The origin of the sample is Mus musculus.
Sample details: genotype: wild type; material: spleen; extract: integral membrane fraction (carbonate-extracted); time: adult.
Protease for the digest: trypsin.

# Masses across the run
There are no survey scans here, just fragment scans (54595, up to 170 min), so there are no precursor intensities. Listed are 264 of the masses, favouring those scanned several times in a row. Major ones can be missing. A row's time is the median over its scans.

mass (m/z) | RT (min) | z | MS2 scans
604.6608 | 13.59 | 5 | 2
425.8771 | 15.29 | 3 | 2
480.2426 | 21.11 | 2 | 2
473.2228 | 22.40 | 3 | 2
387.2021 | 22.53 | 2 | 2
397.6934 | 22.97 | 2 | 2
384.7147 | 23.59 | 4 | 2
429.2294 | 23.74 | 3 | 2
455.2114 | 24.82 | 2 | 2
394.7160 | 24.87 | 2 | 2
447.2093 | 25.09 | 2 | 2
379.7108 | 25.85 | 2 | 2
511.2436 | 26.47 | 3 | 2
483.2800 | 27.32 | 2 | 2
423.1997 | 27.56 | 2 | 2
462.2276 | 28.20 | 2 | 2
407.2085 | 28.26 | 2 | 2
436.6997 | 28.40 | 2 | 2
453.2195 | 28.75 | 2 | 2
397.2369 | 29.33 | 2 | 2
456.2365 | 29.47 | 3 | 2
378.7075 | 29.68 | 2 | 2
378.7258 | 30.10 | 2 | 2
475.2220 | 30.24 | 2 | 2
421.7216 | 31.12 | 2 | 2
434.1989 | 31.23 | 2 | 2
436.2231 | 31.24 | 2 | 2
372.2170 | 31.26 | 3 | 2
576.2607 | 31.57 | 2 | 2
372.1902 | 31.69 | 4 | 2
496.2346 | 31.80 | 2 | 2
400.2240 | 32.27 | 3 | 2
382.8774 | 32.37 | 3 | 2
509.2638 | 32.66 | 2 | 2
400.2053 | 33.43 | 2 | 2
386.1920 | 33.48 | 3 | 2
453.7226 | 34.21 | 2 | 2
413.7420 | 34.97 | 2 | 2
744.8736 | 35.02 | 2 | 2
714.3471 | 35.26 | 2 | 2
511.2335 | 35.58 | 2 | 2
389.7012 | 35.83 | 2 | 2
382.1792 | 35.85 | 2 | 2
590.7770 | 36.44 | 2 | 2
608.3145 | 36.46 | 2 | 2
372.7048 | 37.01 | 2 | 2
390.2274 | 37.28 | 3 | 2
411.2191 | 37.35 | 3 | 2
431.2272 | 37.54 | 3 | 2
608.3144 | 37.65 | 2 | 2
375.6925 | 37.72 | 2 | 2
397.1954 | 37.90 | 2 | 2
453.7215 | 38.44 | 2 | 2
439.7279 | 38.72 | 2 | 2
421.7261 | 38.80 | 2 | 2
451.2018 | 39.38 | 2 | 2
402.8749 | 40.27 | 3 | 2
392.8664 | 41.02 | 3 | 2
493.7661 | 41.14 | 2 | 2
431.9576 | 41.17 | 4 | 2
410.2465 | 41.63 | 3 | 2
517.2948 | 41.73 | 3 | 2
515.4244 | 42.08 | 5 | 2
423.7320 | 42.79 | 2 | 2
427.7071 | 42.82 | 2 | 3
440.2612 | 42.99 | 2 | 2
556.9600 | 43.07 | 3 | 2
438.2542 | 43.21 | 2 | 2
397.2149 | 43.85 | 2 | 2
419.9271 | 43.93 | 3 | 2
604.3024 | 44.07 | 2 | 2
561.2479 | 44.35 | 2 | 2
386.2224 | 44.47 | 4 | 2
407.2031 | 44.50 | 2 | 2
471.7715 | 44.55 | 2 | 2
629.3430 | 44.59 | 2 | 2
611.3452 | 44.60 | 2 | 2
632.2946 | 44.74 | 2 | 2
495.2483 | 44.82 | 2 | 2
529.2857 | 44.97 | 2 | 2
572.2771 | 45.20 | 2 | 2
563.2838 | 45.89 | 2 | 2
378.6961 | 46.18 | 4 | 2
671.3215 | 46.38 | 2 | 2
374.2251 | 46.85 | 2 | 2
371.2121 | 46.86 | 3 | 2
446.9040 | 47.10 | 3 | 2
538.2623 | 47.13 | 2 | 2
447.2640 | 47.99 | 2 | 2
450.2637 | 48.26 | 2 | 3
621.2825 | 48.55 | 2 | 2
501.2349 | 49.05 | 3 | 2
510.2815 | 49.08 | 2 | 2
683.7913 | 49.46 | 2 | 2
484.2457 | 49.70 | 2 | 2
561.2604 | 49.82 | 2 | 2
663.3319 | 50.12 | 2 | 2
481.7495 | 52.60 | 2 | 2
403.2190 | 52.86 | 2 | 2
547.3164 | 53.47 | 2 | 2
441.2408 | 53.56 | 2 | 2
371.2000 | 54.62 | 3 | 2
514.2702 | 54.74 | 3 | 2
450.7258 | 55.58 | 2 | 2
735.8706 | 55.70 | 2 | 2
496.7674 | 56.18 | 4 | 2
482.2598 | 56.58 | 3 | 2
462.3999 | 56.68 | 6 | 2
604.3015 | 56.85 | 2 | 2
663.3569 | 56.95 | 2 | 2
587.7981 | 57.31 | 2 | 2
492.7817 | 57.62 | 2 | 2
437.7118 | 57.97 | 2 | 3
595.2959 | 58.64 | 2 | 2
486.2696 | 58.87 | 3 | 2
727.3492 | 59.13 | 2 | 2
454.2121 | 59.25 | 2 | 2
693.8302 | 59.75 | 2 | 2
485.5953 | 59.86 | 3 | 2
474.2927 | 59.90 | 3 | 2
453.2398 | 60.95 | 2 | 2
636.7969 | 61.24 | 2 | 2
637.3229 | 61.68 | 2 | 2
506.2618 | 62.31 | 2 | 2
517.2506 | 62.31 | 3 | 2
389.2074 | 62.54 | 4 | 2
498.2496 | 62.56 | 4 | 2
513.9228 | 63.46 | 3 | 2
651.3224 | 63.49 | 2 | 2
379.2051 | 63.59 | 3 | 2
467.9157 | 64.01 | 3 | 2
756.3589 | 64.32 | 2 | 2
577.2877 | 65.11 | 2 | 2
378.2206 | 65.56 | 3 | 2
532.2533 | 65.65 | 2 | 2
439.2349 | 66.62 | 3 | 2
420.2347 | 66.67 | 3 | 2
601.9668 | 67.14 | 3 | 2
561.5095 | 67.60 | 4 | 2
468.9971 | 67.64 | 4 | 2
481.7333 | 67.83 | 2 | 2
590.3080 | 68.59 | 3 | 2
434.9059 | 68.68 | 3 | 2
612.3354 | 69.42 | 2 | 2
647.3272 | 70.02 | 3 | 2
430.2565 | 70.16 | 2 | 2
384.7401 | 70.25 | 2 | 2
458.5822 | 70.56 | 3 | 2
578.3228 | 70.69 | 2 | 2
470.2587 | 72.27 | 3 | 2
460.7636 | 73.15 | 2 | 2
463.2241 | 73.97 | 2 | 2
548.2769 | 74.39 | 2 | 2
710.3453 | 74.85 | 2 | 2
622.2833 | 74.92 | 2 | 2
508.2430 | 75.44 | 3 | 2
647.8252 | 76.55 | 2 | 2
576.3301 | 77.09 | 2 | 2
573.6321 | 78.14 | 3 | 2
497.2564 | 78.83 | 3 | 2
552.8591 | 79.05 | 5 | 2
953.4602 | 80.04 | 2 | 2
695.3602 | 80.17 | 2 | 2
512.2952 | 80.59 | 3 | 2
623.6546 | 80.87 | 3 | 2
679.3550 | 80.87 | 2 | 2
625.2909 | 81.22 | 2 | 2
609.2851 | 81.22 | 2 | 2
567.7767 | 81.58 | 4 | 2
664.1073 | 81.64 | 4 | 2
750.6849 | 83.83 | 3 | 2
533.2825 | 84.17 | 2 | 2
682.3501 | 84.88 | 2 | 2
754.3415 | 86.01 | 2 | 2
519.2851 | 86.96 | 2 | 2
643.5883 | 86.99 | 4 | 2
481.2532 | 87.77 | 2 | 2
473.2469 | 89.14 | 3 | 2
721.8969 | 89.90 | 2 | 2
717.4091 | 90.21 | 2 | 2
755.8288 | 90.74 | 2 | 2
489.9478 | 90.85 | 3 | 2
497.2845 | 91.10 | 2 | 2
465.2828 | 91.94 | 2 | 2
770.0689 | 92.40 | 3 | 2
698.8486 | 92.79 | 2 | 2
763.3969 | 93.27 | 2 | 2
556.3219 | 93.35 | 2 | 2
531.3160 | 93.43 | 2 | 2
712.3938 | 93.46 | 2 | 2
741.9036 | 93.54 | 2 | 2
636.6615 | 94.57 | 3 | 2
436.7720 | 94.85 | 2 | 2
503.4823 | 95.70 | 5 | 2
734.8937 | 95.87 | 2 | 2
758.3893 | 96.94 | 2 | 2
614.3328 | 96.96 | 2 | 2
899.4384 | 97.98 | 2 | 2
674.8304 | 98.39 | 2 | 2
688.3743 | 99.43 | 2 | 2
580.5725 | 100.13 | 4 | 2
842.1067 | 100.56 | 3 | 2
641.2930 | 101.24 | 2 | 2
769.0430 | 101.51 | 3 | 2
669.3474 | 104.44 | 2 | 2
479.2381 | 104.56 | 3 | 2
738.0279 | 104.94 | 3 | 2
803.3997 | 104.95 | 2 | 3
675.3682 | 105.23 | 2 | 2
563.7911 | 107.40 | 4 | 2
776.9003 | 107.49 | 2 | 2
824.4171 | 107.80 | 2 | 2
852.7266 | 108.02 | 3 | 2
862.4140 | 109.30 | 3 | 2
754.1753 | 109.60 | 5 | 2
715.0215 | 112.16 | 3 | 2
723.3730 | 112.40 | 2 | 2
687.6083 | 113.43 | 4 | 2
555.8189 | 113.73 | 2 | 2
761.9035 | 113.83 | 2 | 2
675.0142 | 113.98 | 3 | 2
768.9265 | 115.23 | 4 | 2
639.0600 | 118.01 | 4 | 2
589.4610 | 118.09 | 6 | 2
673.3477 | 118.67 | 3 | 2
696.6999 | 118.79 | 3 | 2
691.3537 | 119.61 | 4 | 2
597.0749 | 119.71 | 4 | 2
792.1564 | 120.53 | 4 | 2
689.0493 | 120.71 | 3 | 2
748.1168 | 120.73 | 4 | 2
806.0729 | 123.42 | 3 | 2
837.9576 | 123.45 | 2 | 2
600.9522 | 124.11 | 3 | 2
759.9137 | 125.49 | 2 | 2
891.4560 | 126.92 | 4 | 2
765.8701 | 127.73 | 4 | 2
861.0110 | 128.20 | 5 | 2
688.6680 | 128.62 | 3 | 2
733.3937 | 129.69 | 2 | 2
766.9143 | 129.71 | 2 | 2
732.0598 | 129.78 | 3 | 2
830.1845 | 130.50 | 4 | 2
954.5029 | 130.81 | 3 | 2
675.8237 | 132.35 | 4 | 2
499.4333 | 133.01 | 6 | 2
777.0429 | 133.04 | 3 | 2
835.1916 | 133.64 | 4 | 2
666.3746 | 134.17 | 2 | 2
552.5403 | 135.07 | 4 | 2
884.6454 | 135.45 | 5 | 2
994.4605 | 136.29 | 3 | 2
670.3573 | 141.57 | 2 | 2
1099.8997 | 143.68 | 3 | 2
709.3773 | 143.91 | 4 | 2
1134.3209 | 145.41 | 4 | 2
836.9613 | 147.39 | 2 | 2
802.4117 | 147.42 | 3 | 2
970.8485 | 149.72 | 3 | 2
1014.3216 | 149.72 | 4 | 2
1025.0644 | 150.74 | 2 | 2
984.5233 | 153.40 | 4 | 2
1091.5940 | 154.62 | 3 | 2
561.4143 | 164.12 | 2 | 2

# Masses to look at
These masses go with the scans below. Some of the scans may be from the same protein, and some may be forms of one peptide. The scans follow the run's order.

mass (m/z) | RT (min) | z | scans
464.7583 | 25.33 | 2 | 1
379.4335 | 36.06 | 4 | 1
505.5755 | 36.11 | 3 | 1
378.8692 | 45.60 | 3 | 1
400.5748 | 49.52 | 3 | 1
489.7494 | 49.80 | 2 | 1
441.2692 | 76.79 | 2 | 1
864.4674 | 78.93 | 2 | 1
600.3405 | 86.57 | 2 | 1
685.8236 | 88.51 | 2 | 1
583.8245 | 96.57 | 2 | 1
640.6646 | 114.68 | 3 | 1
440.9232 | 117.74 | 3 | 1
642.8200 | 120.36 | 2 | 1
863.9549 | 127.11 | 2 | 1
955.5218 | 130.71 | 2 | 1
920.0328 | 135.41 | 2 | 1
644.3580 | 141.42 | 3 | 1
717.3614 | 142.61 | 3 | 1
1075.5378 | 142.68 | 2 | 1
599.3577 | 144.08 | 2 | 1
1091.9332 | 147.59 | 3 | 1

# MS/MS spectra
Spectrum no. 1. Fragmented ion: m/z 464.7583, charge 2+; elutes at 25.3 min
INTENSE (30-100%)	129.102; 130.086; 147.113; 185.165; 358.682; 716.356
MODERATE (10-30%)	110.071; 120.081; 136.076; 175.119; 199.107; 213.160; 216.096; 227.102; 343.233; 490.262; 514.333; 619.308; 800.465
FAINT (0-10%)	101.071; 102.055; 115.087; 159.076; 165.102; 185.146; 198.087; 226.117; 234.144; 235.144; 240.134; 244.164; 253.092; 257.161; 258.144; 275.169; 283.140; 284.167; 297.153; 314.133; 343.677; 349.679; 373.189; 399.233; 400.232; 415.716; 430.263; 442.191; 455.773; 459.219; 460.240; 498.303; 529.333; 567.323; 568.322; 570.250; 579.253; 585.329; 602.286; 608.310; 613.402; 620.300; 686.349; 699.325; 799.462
Best candidate: VLPESQQK
How sure: 98%
Fragment matches:
101.071 → immonium Q
102.055 → immonium E
129.102 → y1-H2O
130.086 → y1-NH3
147.113 → y1
185.165 → a2
198.087 → int SQ-H2O
199.107 → int PE-CO
213.160 → b2
216.096 → int SQ
227.102 → int PE
257.161 → y2-H2O
258.144 → y2-NH3
275.169 → y2
314.133 → int PES
349.679 → y6-H2O++
358.682 → y6++
442.191 → int PESQ
490.262 → y4
570.250 → int PESQQ
619.308 → y5
699.325 → y6-NH3
716.356 → y6
Apparently also in the isolation window: KGNVVSPVK (2+, m/z 464.28): y3 343.233, b4 399.233, y4 430.263, b5 498.303, y5 529.333, y8 799.462

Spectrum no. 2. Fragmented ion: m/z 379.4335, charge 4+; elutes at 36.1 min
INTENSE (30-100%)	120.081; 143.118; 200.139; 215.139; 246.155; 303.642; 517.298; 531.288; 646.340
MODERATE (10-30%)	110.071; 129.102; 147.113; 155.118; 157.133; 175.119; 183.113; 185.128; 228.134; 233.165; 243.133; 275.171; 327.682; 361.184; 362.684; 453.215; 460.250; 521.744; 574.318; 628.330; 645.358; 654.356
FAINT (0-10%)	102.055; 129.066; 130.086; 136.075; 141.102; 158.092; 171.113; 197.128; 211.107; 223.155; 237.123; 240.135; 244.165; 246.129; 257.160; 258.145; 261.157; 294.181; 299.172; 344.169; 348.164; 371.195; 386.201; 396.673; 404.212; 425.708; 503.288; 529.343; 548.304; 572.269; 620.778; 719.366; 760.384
Best candidate: GLNSTHIADDRC[Carbamidomethyl]R
How sure: 99%
Fragment matches:
110.071 → immonium H
143.118 → a2
158.092 → y1-NH3
171.113 → b2
175.119 → y1
246.129 → y3++
257.160 → a3
303.642 → y4++
348.164 → y8+++
396.673 → y6++
453.215 → y7++
521.744 → y8++
572.269 → y9++

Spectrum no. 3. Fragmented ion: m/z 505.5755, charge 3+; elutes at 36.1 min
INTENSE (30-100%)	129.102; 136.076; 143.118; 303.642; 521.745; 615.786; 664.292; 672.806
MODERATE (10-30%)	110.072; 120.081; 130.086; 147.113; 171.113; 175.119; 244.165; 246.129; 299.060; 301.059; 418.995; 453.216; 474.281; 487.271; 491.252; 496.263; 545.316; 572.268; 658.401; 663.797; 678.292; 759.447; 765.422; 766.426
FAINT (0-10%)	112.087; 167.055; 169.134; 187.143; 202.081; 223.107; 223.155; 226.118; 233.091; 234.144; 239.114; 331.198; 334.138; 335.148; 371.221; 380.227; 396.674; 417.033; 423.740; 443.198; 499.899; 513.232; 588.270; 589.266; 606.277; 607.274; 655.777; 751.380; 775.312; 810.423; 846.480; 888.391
The same neutral mass as scan 2, at another charge and at about the same time. Recurring here: that scan's b2, y1, y3++, y4++, y6++, y7++, y8++ and y9++.
Best candidate: GLNSTHIADDRC[Carbamidomethyl]R
How sure: 99%
Fragment matches:
110.072 → immonium H
112.087 → immonium R-NH3
143.118 → a2
171.113 → b2
175.119 → y1
202.081 → int NS
239.114 → int TH
246.129 → y3++
303.642 → y4++
335.148 → y2
396.674 → y6++
453.216 → y7++
491.252 → y3
499.899 → precursor-NH3+++
513.232 → y8-NH3++
521.745 → y8++
572.268 → y9++
588.270 → y4-H2O
606.277 → y4
607.274 → y10-NH3++
615.786 → y10++
663.797 → y11-H2O++
664.292 → y11-NH3++
672.806 → y11++
775.312 → y6-NH3
888.391 → y7-NH3

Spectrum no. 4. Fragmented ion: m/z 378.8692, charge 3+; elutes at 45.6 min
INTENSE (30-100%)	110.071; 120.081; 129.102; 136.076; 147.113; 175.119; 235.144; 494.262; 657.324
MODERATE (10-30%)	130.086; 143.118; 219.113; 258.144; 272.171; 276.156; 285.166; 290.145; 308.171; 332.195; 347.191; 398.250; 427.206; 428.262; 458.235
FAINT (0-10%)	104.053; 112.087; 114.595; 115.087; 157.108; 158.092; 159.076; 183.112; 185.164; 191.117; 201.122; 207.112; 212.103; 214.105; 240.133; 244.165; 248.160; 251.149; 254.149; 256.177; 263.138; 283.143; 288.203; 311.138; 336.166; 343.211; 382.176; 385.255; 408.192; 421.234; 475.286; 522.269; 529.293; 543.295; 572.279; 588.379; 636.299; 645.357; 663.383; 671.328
Best candidate: RQLTDLC[Carbamidomethyl]TK
How sure: 90%
Fragment matches:
112.087 → immonium R-NH3
129.102 → y1-H2O
130.086 → y1-NH3
147.113 → y1
191.117 → b3-NH3++
248.160 → y2
285.166 → b2
398.250 → b3
408.192 → y3
636.299 → y5

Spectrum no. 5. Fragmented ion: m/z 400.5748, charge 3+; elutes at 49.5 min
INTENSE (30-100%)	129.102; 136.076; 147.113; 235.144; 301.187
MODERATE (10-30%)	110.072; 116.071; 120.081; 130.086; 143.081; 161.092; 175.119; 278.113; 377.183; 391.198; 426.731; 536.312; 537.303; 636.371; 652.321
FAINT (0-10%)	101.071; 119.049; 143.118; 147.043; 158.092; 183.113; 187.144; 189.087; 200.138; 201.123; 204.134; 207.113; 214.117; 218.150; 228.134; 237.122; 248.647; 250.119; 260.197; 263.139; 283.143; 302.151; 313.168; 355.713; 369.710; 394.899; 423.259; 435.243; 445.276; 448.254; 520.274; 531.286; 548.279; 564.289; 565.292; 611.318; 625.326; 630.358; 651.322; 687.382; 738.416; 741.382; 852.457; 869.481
Best candidate: KLRDEINLAK
How sure: 99%
Fragment matches:
129.102 → y1-H2O
130.086 → y1-NH3
147.113 → y1
200.138 → y2-H2O
201.123 → y2-NH3
218.150 → y2
248.647 → b4-NH3++
313.168 → b5-NH3++
369.710 → b6-NH3++
394.899 → precursor-NH3+++
426.731 → b7-NH3++
435.243 → b7++
445.276 → y4
536.312 → y9++
625.326 → b5-NH3
738.416 → b6-NH3
852.457 → b7-NH3
869.481 → b7

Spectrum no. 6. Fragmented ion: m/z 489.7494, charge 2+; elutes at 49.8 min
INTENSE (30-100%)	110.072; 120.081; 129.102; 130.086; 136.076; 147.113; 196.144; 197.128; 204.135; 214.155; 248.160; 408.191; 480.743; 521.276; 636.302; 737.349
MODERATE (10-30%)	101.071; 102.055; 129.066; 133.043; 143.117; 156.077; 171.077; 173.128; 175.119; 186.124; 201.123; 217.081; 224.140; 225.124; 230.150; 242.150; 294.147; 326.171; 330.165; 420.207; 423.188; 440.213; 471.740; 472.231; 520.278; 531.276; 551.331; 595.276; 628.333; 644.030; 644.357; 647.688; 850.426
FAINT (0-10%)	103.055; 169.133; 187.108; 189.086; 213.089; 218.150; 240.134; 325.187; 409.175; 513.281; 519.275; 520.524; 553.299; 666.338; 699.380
Relative to scan 4, the neutral mass is about 156.10 Da lighter. Shared peaks include scan 4's y1, y2, y3 and y5. Moved by the same mass: that scan's b3 to 242.150 (b2 here).
Best candidate: QLTDLC[Carbamidomethyl]TK
How sure: 99%
Fragment matches:
101.071 → a1
129.102 → y1-H2O
130.086 → y1-NH3
133.043 → immonium C(cam)
147.113 → y1
189.086 → int TD-CO
214.155 → a2
217.081 → int TD
224.140 → b2-H2O
225.124 → b2-NH3
230.150 → y2-H2O
242.150 → b2
248.160 → y2
325.187 → b3-H2O
326.171 → b3-NH3
330.165 → int LTD
408.191 → y3
440.213 → b4-H2O
480.743 → precursor-H2O++
521.276 → y4
553.299 → b5-H2O
636.302 → y5
737.349 → y6
850.426 → y7

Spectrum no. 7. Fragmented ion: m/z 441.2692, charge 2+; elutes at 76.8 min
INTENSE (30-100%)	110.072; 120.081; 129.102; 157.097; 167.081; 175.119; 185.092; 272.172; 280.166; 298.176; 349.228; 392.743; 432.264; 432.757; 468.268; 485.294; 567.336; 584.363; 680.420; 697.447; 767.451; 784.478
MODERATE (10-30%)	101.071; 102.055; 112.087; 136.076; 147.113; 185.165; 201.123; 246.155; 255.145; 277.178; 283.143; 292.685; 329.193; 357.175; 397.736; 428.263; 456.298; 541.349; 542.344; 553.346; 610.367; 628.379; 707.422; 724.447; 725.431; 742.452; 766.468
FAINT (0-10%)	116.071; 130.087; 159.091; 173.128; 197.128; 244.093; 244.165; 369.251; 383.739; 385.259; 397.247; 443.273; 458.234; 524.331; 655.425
Best candidate: RTAPPALR
How sure: 40%
Fragment matches:
112.087 → immonium R-NH3
175.119 → y1
277.178 → y5++
329.193 → b3
432.264 → precursor-H2O++
432.757 → precursor-NH3++
456.298 → y4
553.346 → y5
707.422 → b7
725.431 → y7

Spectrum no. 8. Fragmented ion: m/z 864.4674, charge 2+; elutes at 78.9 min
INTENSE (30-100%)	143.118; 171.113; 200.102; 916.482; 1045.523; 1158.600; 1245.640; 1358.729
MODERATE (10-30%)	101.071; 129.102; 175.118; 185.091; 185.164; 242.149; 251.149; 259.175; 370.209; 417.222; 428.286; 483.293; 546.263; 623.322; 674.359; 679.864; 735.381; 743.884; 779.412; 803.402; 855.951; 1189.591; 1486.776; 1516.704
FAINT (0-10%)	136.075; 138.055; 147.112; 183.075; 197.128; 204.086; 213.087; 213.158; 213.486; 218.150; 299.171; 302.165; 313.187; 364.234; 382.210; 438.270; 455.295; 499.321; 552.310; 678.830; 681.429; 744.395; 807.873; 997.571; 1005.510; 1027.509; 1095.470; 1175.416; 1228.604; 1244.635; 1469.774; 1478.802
Best candidate: AVAQLSLELEKEQNR
How sure: 99%
Fragment matches:
101.071 → immonium Q
143.118 → a2
171.113 → b2
175.118 → y1
200.102 → int AQ
242.149 → b3
299.171 → int VAQ
313.187 → int AQL
370.209 → b4
417.222 → y3
455.295 → a5
483.293 → b5
546.263 → y4
552.310 → b6-H2O
623.322 → y10++
674.359 → y5
679.864 → y11++
735.381 → y12-NH3++
743.884 → y12++
779.412 → y13++
803.402 → y6
855.951 → precursor-NH3++
916.482 → y7
1027.509 → y8-H2O
1045.523 → y8
1158.600 → y9
1228.604 → y10-NH3
1245.640 → y10
1358.729 → y11
1469.774 → y12-NH3
1486.776 → y12

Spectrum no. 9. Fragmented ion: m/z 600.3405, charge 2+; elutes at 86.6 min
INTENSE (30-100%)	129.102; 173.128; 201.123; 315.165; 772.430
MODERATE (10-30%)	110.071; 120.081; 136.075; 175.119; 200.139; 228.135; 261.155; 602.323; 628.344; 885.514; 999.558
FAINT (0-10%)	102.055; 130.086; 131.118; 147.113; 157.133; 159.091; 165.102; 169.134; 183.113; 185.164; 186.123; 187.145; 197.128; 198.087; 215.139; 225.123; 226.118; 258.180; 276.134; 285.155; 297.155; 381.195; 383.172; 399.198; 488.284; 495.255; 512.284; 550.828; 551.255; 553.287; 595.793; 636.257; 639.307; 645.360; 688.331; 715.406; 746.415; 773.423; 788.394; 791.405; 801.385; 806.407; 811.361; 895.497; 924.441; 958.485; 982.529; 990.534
Best candidate: SINLGLNNLNK
How sure: 99%
Fragment matches:
129.102 → y1-H2O
130.086 → y1-NH3
147.113 → y1
173.128 → a2
183.113 → b2-H2O
200.139 → int IN-CO
201.123 → b2
228.135 → int IN
261.155 → y2
285.155 → int NLG
297.155 → b3-H2O
315.165 → b3
399.198 → int GLNN
488.284 → y4
602.323 → y5
715.406 → y6
772.430 → y7
885.514 → y8
982.529 → y9-NH3
999.558 → y9

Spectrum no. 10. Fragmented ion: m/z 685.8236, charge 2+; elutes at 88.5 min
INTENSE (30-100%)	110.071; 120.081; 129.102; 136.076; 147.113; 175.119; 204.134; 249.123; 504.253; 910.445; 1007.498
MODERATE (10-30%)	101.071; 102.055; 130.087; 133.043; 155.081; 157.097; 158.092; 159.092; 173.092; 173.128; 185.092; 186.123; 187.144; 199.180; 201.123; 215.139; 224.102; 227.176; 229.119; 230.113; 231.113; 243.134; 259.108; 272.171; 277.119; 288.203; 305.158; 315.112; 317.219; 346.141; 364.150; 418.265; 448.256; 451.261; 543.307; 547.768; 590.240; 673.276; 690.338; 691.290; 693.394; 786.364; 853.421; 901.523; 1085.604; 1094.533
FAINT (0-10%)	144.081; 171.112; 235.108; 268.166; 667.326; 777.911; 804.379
Best candidate: EFSPGC[Carbamidomethyl]FQTIGK
How sure: 99%
Fragment matches:
101.071 → immonium Q
102.055 → a1
120.081 → immonium F
129.102 → y1-H2O
130.087 → y1-NH3
133.043 → immonium C(cam)
147.113 → y1
155.081 → int PG
157.097 → int SP-CO
171.112 → int IG
185.092 → int SP
186.123 → y2-H2O
187.144 → int TI-CO
204.134 → y2
215.139 → int TI
230.113 → int QT
235.108 → int FS
249.123 → a2
259.108 → b2-H2O
277.119 → b2
315.112 → int PGC[Carbamidomethyl]
317.219 → y3
346.141 → b3-H2O
364.150 → b3
418.265 → y4
504.253 → y9++
547.768 → y10++
590.240 → int PGC[Carbamidomethyl]FQ
691.290 → int PGC[Carbamidomethyl]FQT
693.394 → y6
853.421 → y7
910.445 → y8
1007.498 → y9
1094.533 → y10

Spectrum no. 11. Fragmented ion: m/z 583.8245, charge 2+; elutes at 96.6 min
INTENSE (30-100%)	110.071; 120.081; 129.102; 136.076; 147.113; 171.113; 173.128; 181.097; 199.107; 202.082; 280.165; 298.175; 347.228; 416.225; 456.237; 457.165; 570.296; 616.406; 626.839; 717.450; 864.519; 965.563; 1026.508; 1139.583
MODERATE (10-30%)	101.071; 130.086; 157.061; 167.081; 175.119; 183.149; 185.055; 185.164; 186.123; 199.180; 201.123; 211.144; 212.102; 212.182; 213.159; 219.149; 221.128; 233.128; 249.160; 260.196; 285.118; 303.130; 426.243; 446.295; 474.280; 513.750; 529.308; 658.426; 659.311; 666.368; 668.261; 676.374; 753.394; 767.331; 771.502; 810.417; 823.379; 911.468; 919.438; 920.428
Best candidate: SNTFTGLVSLK
How sure: 99%
Fragment matches:
120.081 → immonium F
129.102 → y1-H2O
130.086 → y1-NH3
147.113 → y1
185.055 → b2-NH3
202.082 → b2
260.196 → y2
285.118 → b3-H2O
303.130 → b3
347.228 → y3
446.295 → y4
474.280 → y9-H2O++
616.406 → y6
717.450 → y7
864.519 → y8
965.563 → y9
Apparently also in the isolation window: LSPTVILDTGSHLPSGR (3+, m/z 583.99): y1 175.119, b2 201.123, b3 298.175, y4 416.225, y5 529.308, y6 666.368, y7 753.394, y8 810.417, y9 911.468, y11 1139.583

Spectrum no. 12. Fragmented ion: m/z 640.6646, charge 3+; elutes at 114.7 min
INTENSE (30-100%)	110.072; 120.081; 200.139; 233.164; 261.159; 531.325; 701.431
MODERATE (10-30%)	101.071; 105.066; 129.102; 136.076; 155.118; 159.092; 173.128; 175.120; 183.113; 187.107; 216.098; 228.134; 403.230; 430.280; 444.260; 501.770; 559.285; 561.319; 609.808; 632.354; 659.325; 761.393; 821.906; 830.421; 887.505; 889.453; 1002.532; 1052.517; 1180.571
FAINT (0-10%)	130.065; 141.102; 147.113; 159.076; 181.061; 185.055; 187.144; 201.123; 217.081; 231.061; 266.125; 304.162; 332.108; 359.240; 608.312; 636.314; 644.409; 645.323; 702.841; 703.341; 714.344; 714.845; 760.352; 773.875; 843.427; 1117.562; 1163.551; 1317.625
Best candidate: FLLTQHQYQEAMAALR
How sure: 99%
Fragment matches:
101.071 → immonium Q
110.072 → immonium H
120.081 → immonium F
136.076 → immonium Y
175.120 → y1
233.164 → a2
261.159 → b2
266.125 → int QH
359.240 → y3
430.280 → y4
561.319 → y5
632.354 → y6
636.314 → b10-NH3++
659.325 → y11++
714.344 → y12-H2O++
714.845 → y12-NH3++
761.393 → y7
773.875 → y13++
821.906 → y14-NH3++
830.421 → y14++
889.453 → y8
1052.517 → y9
1163.551 → y10-NH3
1180.571 → y10
1317.625 → y11
Apparently also in the isolation window: NLSQILSDREEIAHHM[Oxidation]QSTLDDATDDWGIKVER (6+, m/z 640.64): b2 228.134, y2 304.162, y3 403.230, y4 531.325, y5 644.409, y6 701.431, y7 887.505, y8 1002.532, y9 1117.562

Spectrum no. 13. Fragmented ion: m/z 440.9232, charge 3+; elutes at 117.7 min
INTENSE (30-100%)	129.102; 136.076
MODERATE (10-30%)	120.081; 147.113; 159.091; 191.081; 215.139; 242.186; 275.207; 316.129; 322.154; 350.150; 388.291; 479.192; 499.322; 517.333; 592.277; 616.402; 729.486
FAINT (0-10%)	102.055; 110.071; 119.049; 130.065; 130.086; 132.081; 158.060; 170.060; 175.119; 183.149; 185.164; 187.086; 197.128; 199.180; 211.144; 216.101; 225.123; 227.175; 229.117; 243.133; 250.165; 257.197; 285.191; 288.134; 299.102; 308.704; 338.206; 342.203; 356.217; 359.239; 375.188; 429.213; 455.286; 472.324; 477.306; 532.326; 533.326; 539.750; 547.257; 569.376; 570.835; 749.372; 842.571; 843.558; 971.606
Best candidate: YWELLVELKK
How sure: 99%
Fragment matches:
102.055 → immonium E
129.102 → y1-H2O
130.086 → y1-NH3
136.076 → immonium Y
147.113 → y1
159.091 → immonium W
199.180 → int LL-CO
215.139 → int EL-CO
225.123 → int EL-H2O
227.175 → int LL
229.117 → int VE
242.186 → int LK
243.133 → int EL
250.165 → y4-H2O++
257.197 → y2-H2O
275.207 → y2
288.134 → int WE-CO
308.704 → y5++
316.129 → int WE
322.154 → a2
338.206 → int ELL-H2O
342.203 → int LVE
350.150 → b2
356.217 → int ELL
388.291 → y3
429.213 → int WEL
455.286 → int ELLV
477.306 → y8-H2O++
479.192 → b3
499.322 → y4-H2O
517.333 → y4
570.835 → y9-NH3++
592.277 → b4
616.402 → y5
729.486 → y6
842.571 → y7
971.606 → y8

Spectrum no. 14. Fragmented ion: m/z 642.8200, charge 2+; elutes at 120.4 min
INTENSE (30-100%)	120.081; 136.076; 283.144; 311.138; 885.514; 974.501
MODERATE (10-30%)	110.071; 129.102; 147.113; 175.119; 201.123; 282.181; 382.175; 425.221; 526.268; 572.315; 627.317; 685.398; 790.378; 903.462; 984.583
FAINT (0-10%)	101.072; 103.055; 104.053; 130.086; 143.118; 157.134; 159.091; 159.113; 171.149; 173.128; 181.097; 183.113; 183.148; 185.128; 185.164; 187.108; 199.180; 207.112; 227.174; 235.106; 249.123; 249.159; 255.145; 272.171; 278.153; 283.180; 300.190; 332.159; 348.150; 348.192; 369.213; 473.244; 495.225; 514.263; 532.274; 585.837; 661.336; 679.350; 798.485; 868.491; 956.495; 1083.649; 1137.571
Best candidate: FYALYTTFMK
How sure: 99%
Fragment matches:
104.053 → immonium M
120.081 → immonium F
129.102 → y1-H2O
130.086 → y1-NH3
136.076 → immonium Y
147.113 → y1
157.134 → int AL-CO
185.128 → int AL
207.112 → int YA-CO
235.106 → int YA
249.123 → int TF
278.153 → y2
283.144 → a2
311.138 → b2
348.192 → int YAL
382.175 → b3
425.221 → y3
526.268 → y4
627.317 → y5
790.378 → y6
903.462 → y7
956.495 → y8-H2O
974.501 → y8
1137.571 → y9

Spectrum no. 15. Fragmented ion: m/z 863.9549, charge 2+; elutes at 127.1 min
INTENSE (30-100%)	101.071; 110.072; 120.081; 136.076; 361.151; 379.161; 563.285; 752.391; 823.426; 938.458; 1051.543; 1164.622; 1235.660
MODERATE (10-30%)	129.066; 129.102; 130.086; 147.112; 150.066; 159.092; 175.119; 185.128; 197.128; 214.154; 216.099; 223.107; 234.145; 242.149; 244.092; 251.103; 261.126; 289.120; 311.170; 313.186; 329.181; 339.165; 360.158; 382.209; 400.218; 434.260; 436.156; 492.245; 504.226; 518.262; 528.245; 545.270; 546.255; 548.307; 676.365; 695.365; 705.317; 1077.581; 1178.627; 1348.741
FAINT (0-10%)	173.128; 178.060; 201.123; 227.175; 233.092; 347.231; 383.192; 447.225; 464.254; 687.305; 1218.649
Best candidate: YSQLAILDAGFNSISK
How sure: 99%
Fragment matches:
101.071 → immonium Q
120.081 → immonium F
129.066 → int AG
129.102 → y1-H2O
130.086 → y1-NH3
136.076 → immonium Y
147.112 → y1
173.128 → int SI-CO
185.128 → int LA
201.123 → int SI
214.154 → int QL-CO
216.099 → int SQ
223.107 → a2
227.175 → int IL
233.092 → b2-H2O
234.145 → y2
242.149 → int QL
244.092 → int DAG
251.103 → b2
311.170 → int SQL-H2O
313.186 → int QLA
329.181 → int SQL
347.231 → y3
361.151 → b3-H2O
379.161 → b3
400.218 → int SQLA
434.260 → y4
492.245 → b4
545.270 → b5-H2O
546.255 → b5-NH3
548.307 → y5
563.285 → b5
676.365 → b6
695.365 → y6
752.391 → y7
823.426 → y8
938.458 → y9
1051.543 → y10
1164.622 → y11
1218.649 → y12-NH3
1235.660 → y12
1348.741 → y13

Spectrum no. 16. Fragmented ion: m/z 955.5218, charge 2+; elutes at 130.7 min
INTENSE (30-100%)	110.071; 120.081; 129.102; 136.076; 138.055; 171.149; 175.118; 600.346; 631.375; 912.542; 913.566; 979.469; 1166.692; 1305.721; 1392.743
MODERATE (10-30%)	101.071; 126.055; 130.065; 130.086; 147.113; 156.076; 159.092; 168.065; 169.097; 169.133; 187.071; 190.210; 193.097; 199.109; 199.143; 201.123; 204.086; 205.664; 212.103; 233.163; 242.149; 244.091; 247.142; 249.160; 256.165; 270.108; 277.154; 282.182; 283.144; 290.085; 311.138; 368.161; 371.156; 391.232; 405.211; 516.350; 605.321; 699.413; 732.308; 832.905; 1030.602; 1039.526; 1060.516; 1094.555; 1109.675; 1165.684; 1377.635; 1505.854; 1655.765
Best candidate: YLQLSTSSFALVPSLQR
How sure: 99%
Fragment matches:
101.071 → immonium Q
120.081 → immonium F
136.076 → immonium Y
175.118 → y1
249.160 → a2
277.154 → b2
405.211 → b3
600.346 → y5
605.321 → b5
699.413 → y6
1030.602 → y9
1305.721 → y12
1392.743 → y13

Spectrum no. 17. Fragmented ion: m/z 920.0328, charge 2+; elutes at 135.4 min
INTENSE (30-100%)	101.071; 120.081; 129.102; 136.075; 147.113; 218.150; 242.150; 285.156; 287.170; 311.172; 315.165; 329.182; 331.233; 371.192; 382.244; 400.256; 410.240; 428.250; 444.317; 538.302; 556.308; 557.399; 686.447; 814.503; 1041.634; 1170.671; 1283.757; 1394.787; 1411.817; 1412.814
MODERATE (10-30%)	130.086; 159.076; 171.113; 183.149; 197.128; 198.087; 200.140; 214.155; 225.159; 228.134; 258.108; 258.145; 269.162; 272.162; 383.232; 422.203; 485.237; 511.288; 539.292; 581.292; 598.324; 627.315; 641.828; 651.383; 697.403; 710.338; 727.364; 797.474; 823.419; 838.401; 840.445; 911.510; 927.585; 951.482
Best candidate: LGTGVQLENLQELLLAK
How sure: 99%
Fragment matches:
101.071 → immonium Q
129.102 → y1-H2O
130.086 → y1-NH3
147.113 → y1
159.076 → int GT
171.113 → b2
200.140 → y2-H2O
214.155 → int QL-CO
218.150 → y2
228.134 → int VQ
242.150 → int QL
258.108 → int QE
258.145 → int TGV
272.162 → b3
285.156 → int GVQ
311.172 → b4-H2O
315.165 → int GTGV
329.182 → b4
331.233 → y3
371.192 → int QLE
400.256 → a5
410.240 → b5-H2O
428.250 → b5
444.317 → y4
485.237 → int QLEN
538.302 → b6-H2O
556.308 → b6
557.399 → y5
651.383 → b7-H2O
686.447 → y6
697.403 → y12-H2O++
797.474 → y7-NH3
814.503 → y7
927.585 → y8
1041.634 → y9
1170.671 → y10
1283.757 → y11
1394.787 → y12-NH3
1411.817 → y12
1412.814 → y12 iso1

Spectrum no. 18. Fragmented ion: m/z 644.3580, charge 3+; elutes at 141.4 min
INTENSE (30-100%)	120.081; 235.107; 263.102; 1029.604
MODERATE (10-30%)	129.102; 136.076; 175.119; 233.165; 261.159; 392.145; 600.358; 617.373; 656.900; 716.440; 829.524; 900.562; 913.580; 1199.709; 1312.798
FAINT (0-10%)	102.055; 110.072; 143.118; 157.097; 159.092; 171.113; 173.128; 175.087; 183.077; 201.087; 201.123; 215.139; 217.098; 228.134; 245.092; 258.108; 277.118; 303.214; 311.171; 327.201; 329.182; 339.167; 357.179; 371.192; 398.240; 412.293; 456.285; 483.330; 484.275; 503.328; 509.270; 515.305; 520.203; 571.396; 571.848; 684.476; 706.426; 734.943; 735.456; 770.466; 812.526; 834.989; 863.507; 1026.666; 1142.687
Best candidate: DFEAGVLGLEAIVNSIKR
How sure: 99%
Fragment matches:
102.055 → immonium E
120.081 → immonium F
129.102 → int GV-CO
143.118 → int LG-CO
157.097 → int GV
171.113 → int LG
173.128 → int SI-CO
175.119 → y1
183.077 → int EA-H2O
201.087 → int EA
201.123 → int SI
228.134 → int AGV
235.107 → a2
245.092 → b2-H2O
258.108 → int EAG
263.102 → b2
277.118 → int FE
303.214 → y2
327.201 → int IVN
357.179 → int EAGV
371.192 → int GLEA
392.145 → b3
398.240 → int AIVN
503.328 → y4
515.305 → y9++
520.203 → b5
571.848 → y10++
600.358 → y11++
617.373 → y5
656.900 → y12++
716.440 → y6
734.943 → y14++
770.466 → y15++
829.524 → y7
834.989 → y16++
900.562 → y8
1029.604 → y9
1142.687 → y10
1199.709 → y11
1312.798 → y12
Apparently also in the isolation window: FLITQILVALR (2+, m/z 643.91): b2 261.159, y5 571.396, y6 684.476, y8 913.580, y9 1026.666

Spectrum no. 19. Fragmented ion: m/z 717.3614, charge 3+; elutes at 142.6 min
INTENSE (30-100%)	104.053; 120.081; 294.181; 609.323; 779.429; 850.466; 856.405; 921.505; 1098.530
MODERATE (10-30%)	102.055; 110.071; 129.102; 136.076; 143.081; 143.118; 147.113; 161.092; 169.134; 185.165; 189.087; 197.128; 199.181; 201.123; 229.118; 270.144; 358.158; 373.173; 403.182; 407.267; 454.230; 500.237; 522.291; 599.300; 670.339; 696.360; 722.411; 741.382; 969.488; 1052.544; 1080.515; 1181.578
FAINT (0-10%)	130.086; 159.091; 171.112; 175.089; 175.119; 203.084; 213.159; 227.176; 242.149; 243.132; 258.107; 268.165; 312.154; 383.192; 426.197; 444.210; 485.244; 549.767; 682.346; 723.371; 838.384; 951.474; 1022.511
Best candidate: TSVDPVAADLEMAAGLSDIFK
How sure: 99%
Fragment matches:
102.055 → immonium E
104.053 → immonium M
120.081 → immonium F
129.102 → y1-H2O
130.086 → y1-NH3
143.081 → int AA
143.118 → int VA-CO
147.113 → y1
161.092 → a2
169.134 → int PV-CO
171.112 → int VA
175.089 → int MA-CO
189.087 → b2
197.128 → int PV
201.123 → int LS
203.084 → int MA
229.118 → int DL
242.149 → int VAA
243.132 → int LE
258.107 → int AAD
268.165 → int PVA
270.144 → b3-H2O
294.181 → y2
312.154 → int VDP
358.158 → int DLE
373.173 → int GLSD
383.192 → int DPVA
403.182 → b4
407.267 → y3
454.230 → int PVAAD
500.237 → b5
522.291 → y4
599.300 → b6
609.323 → y5
670.339 → b7
722.411 → y6
723.371 → b8-H2O
741.382 → b8
779.429 → y7
850.466 → y8
856.405 → b9
921.505 → y9
951.474 → b10-H2O
969.488 → b10
1052.544 → y10
1080.515 → b11-H2O
1098.530 → b11
1181.578 → y11

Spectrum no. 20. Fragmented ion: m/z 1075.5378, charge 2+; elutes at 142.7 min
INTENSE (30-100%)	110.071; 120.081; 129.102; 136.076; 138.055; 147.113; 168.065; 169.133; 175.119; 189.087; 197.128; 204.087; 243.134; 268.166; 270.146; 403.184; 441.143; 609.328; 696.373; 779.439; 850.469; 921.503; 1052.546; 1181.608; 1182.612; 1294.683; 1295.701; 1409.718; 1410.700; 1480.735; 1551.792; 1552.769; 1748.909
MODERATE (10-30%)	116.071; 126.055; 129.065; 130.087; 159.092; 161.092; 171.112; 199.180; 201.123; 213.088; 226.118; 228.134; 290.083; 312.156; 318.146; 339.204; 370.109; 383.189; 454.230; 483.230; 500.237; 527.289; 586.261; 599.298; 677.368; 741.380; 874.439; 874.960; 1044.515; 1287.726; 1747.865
The same neutral mass as scan 19, at another charge and at about the same time. The peaks in common include that scan's b6, b8, y1, y5, y7, y8, y9 and y10.
Best candidate: TSVDPVAADLEMAAGLSDIFK
How sure: 99%
Fragment matches:
120.081 → immonium F
129.102 → y1-H2O
130.087 → y1-NH3
147.113 → y1
161.092 → a2
189.087 → b2
268.166 → int PVA
270.146 → b3-H2O
312.156 → int VDP
339.204 → int PVAA
403.184 → b4
454.230 → int PVAAD
500.237 → b5
599.298 → b6
609.328 → y5
741.380 → b8
779.439 → y7
850.469 → y8
874.439 → y17++
921.503 → y9
1052.546 → y10
1181.608 → y11
1182.612 → y11 iso1
1294.683 → y12
1409.718 → y13
1480.735 → y14
1551.792 → y15
1747.865 → y17

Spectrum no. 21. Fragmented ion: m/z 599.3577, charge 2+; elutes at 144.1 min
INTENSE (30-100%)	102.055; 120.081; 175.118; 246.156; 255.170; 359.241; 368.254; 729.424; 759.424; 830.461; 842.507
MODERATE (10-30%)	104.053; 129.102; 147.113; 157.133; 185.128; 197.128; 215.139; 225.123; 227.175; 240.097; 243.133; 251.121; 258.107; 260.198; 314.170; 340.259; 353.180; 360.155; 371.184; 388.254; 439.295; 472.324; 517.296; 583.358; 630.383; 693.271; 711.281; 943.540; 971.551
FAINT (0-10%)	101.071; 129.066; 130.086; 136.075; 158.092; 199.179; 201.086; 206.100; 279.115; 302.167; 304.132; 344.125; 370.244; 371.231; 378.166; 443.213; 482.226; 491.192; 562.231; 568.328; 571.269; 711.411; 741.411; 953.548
Best candidate: no confident match
Part of the spectrum fits: MFETMAIEIEQLLAR (3+, m/z 598.98): y1 175.118, y2 246.156, b2 279.115, y3 359.241, y4 472.324, b6 711.281, y6 729.424, y7 842.507, y8 971.551

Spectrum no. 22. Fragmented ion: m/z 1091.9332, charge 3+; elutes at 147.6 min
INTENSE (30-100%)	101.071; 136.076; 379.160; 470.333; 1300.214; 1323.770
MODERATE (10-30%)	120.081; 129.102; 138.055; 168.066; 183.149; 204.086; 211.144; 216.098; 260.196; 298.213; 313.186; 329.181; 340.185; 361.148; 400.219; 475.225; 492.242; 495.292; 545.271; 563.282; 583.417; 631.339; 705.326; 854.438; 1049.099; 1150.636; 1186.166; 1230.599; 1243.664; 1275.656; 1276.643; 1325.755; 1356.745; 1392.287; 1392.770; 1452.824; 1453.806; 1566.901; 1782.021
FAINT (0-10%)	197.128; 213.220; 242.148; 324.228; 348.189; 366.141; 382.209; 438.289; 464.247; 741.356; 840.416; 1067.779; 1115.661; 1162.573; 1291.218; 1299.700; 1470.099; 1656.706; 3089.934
Compared with scan 15, the neutral mass is about 1546.88 Da heavier. Shared peaks include that scan's b3, b4 and b5.
Best candidate: YSQLAILDAGFNSISKLEPELC[Carbamidomethyl]QILPLLK
How sure: 90%
Fragment matches:
101.071 → immonium Q
120.081 → immonium F
129.102 → y1-H2O
136.076 → immonium Y
260.196 → y2
298.213 → int LAI
313.186 → int QLA
324.228 → int ILP
329.181 → int SQL
340.185 → int LEP
361.148 → b3-H2O
379.160 → b3
400.219 → int SQLA
464.247 → a4
470.333 → y4
492.242 → b4
545.271 → b5-H2O
563.282 → b5
583.417 → y5
741.356 → int PELC[Carbamidomethyl]QI
1162.573 → b11-NH3
1299.700 → y23++
1323.770 → y11
1452.824 → y12

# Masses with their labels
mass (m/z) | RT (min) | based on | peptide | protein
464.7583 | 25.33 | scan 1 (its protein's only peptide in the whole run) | VLPESQQK | Entpd4 (rests on one peptide)
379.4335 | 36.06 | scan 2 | GLNSTHIADDRC[Carbamidomethyl]R | Letmd1
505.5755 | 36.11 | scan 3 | GLNSTHIADDRC[Carbamidomethyl]R | Letmd1
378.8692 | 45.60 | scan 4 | RQLTDLC[Carbamidomethyl]TK | Letmd1
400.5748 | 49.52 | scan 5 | KLRDEINLAK | Stim1
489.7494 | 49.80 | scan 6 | QLTDLC[Carbamidomethyl]TK | Letmd1
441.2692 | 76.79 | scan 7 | RTAPPALR (only a guess) | Slc2a8, if the peptide is right
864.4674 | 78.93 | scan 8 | AVAQLSLELEKEQNR | Ccdc127
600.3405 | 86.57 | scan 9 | SINLGLNNLNK | Tlr3
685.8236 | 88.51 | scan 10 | EFSPGC[Carbamidomethyl]FQTIGK | Tlr3
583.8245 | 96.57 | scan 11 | SNTFTGLVSLK | Tlr3
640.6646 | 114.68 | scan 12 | FLLTQHQYQEAMAALR | Slc2a8
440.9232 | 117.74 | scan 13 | YWELLVELKK | Ccdc127
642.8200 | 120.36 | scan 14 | FYALYTTFMK | Letmd1
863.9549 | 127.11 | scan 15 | YSQLAILDAGFNSISK | Tlr3
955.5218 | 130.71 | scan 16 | YLQLSTSSFALVPSLQR | Tlr3
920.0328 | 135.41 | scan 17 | LGTGVQLENLQELLLAK | Tlr3
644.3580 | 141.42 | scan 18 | DFEAGVLGLEAIVNSIKR | Tlr3
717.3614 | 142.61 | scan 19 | TSVDPVAADLEMAAGLSDIFK | Ccdc127
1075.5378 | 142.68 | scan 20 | TSVDPVAADLEMAAGLSDIFK | Ccdc127
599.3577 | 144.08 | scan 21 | unknown | -
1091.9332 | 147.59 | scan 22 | YSQLAILDAGFNSISKLEPELC[Carbamidomethyl]QILPLLK | Tlr3

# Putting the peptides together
- Scans 2, 3, 4, 6 and 14: 4 peptides of LETM1 domain-containing protein 1 (Letmd1, Q924L1). These scans cover residues 82-91, 212-220 and 311-323 of its 360 residues.
- Scans 8, 13, 19 and 20: 3 peptides of Coiled-coil domain-containing protein 127 (Ccdc127, Q3TC33). These scans cover residues 84-98, 194-214 and 240-249 of its 260 residues.
- Scans 9, 10, 11, 15, 16, 17, 18 and 22: 8 peptides of Toll-like receptor 3 (Tlr3, Q99MB1). These scans cover residues 75-103, 165-181, 212-223, 373-383, 469-485, 591-601 and 793-810 of its 905 residues.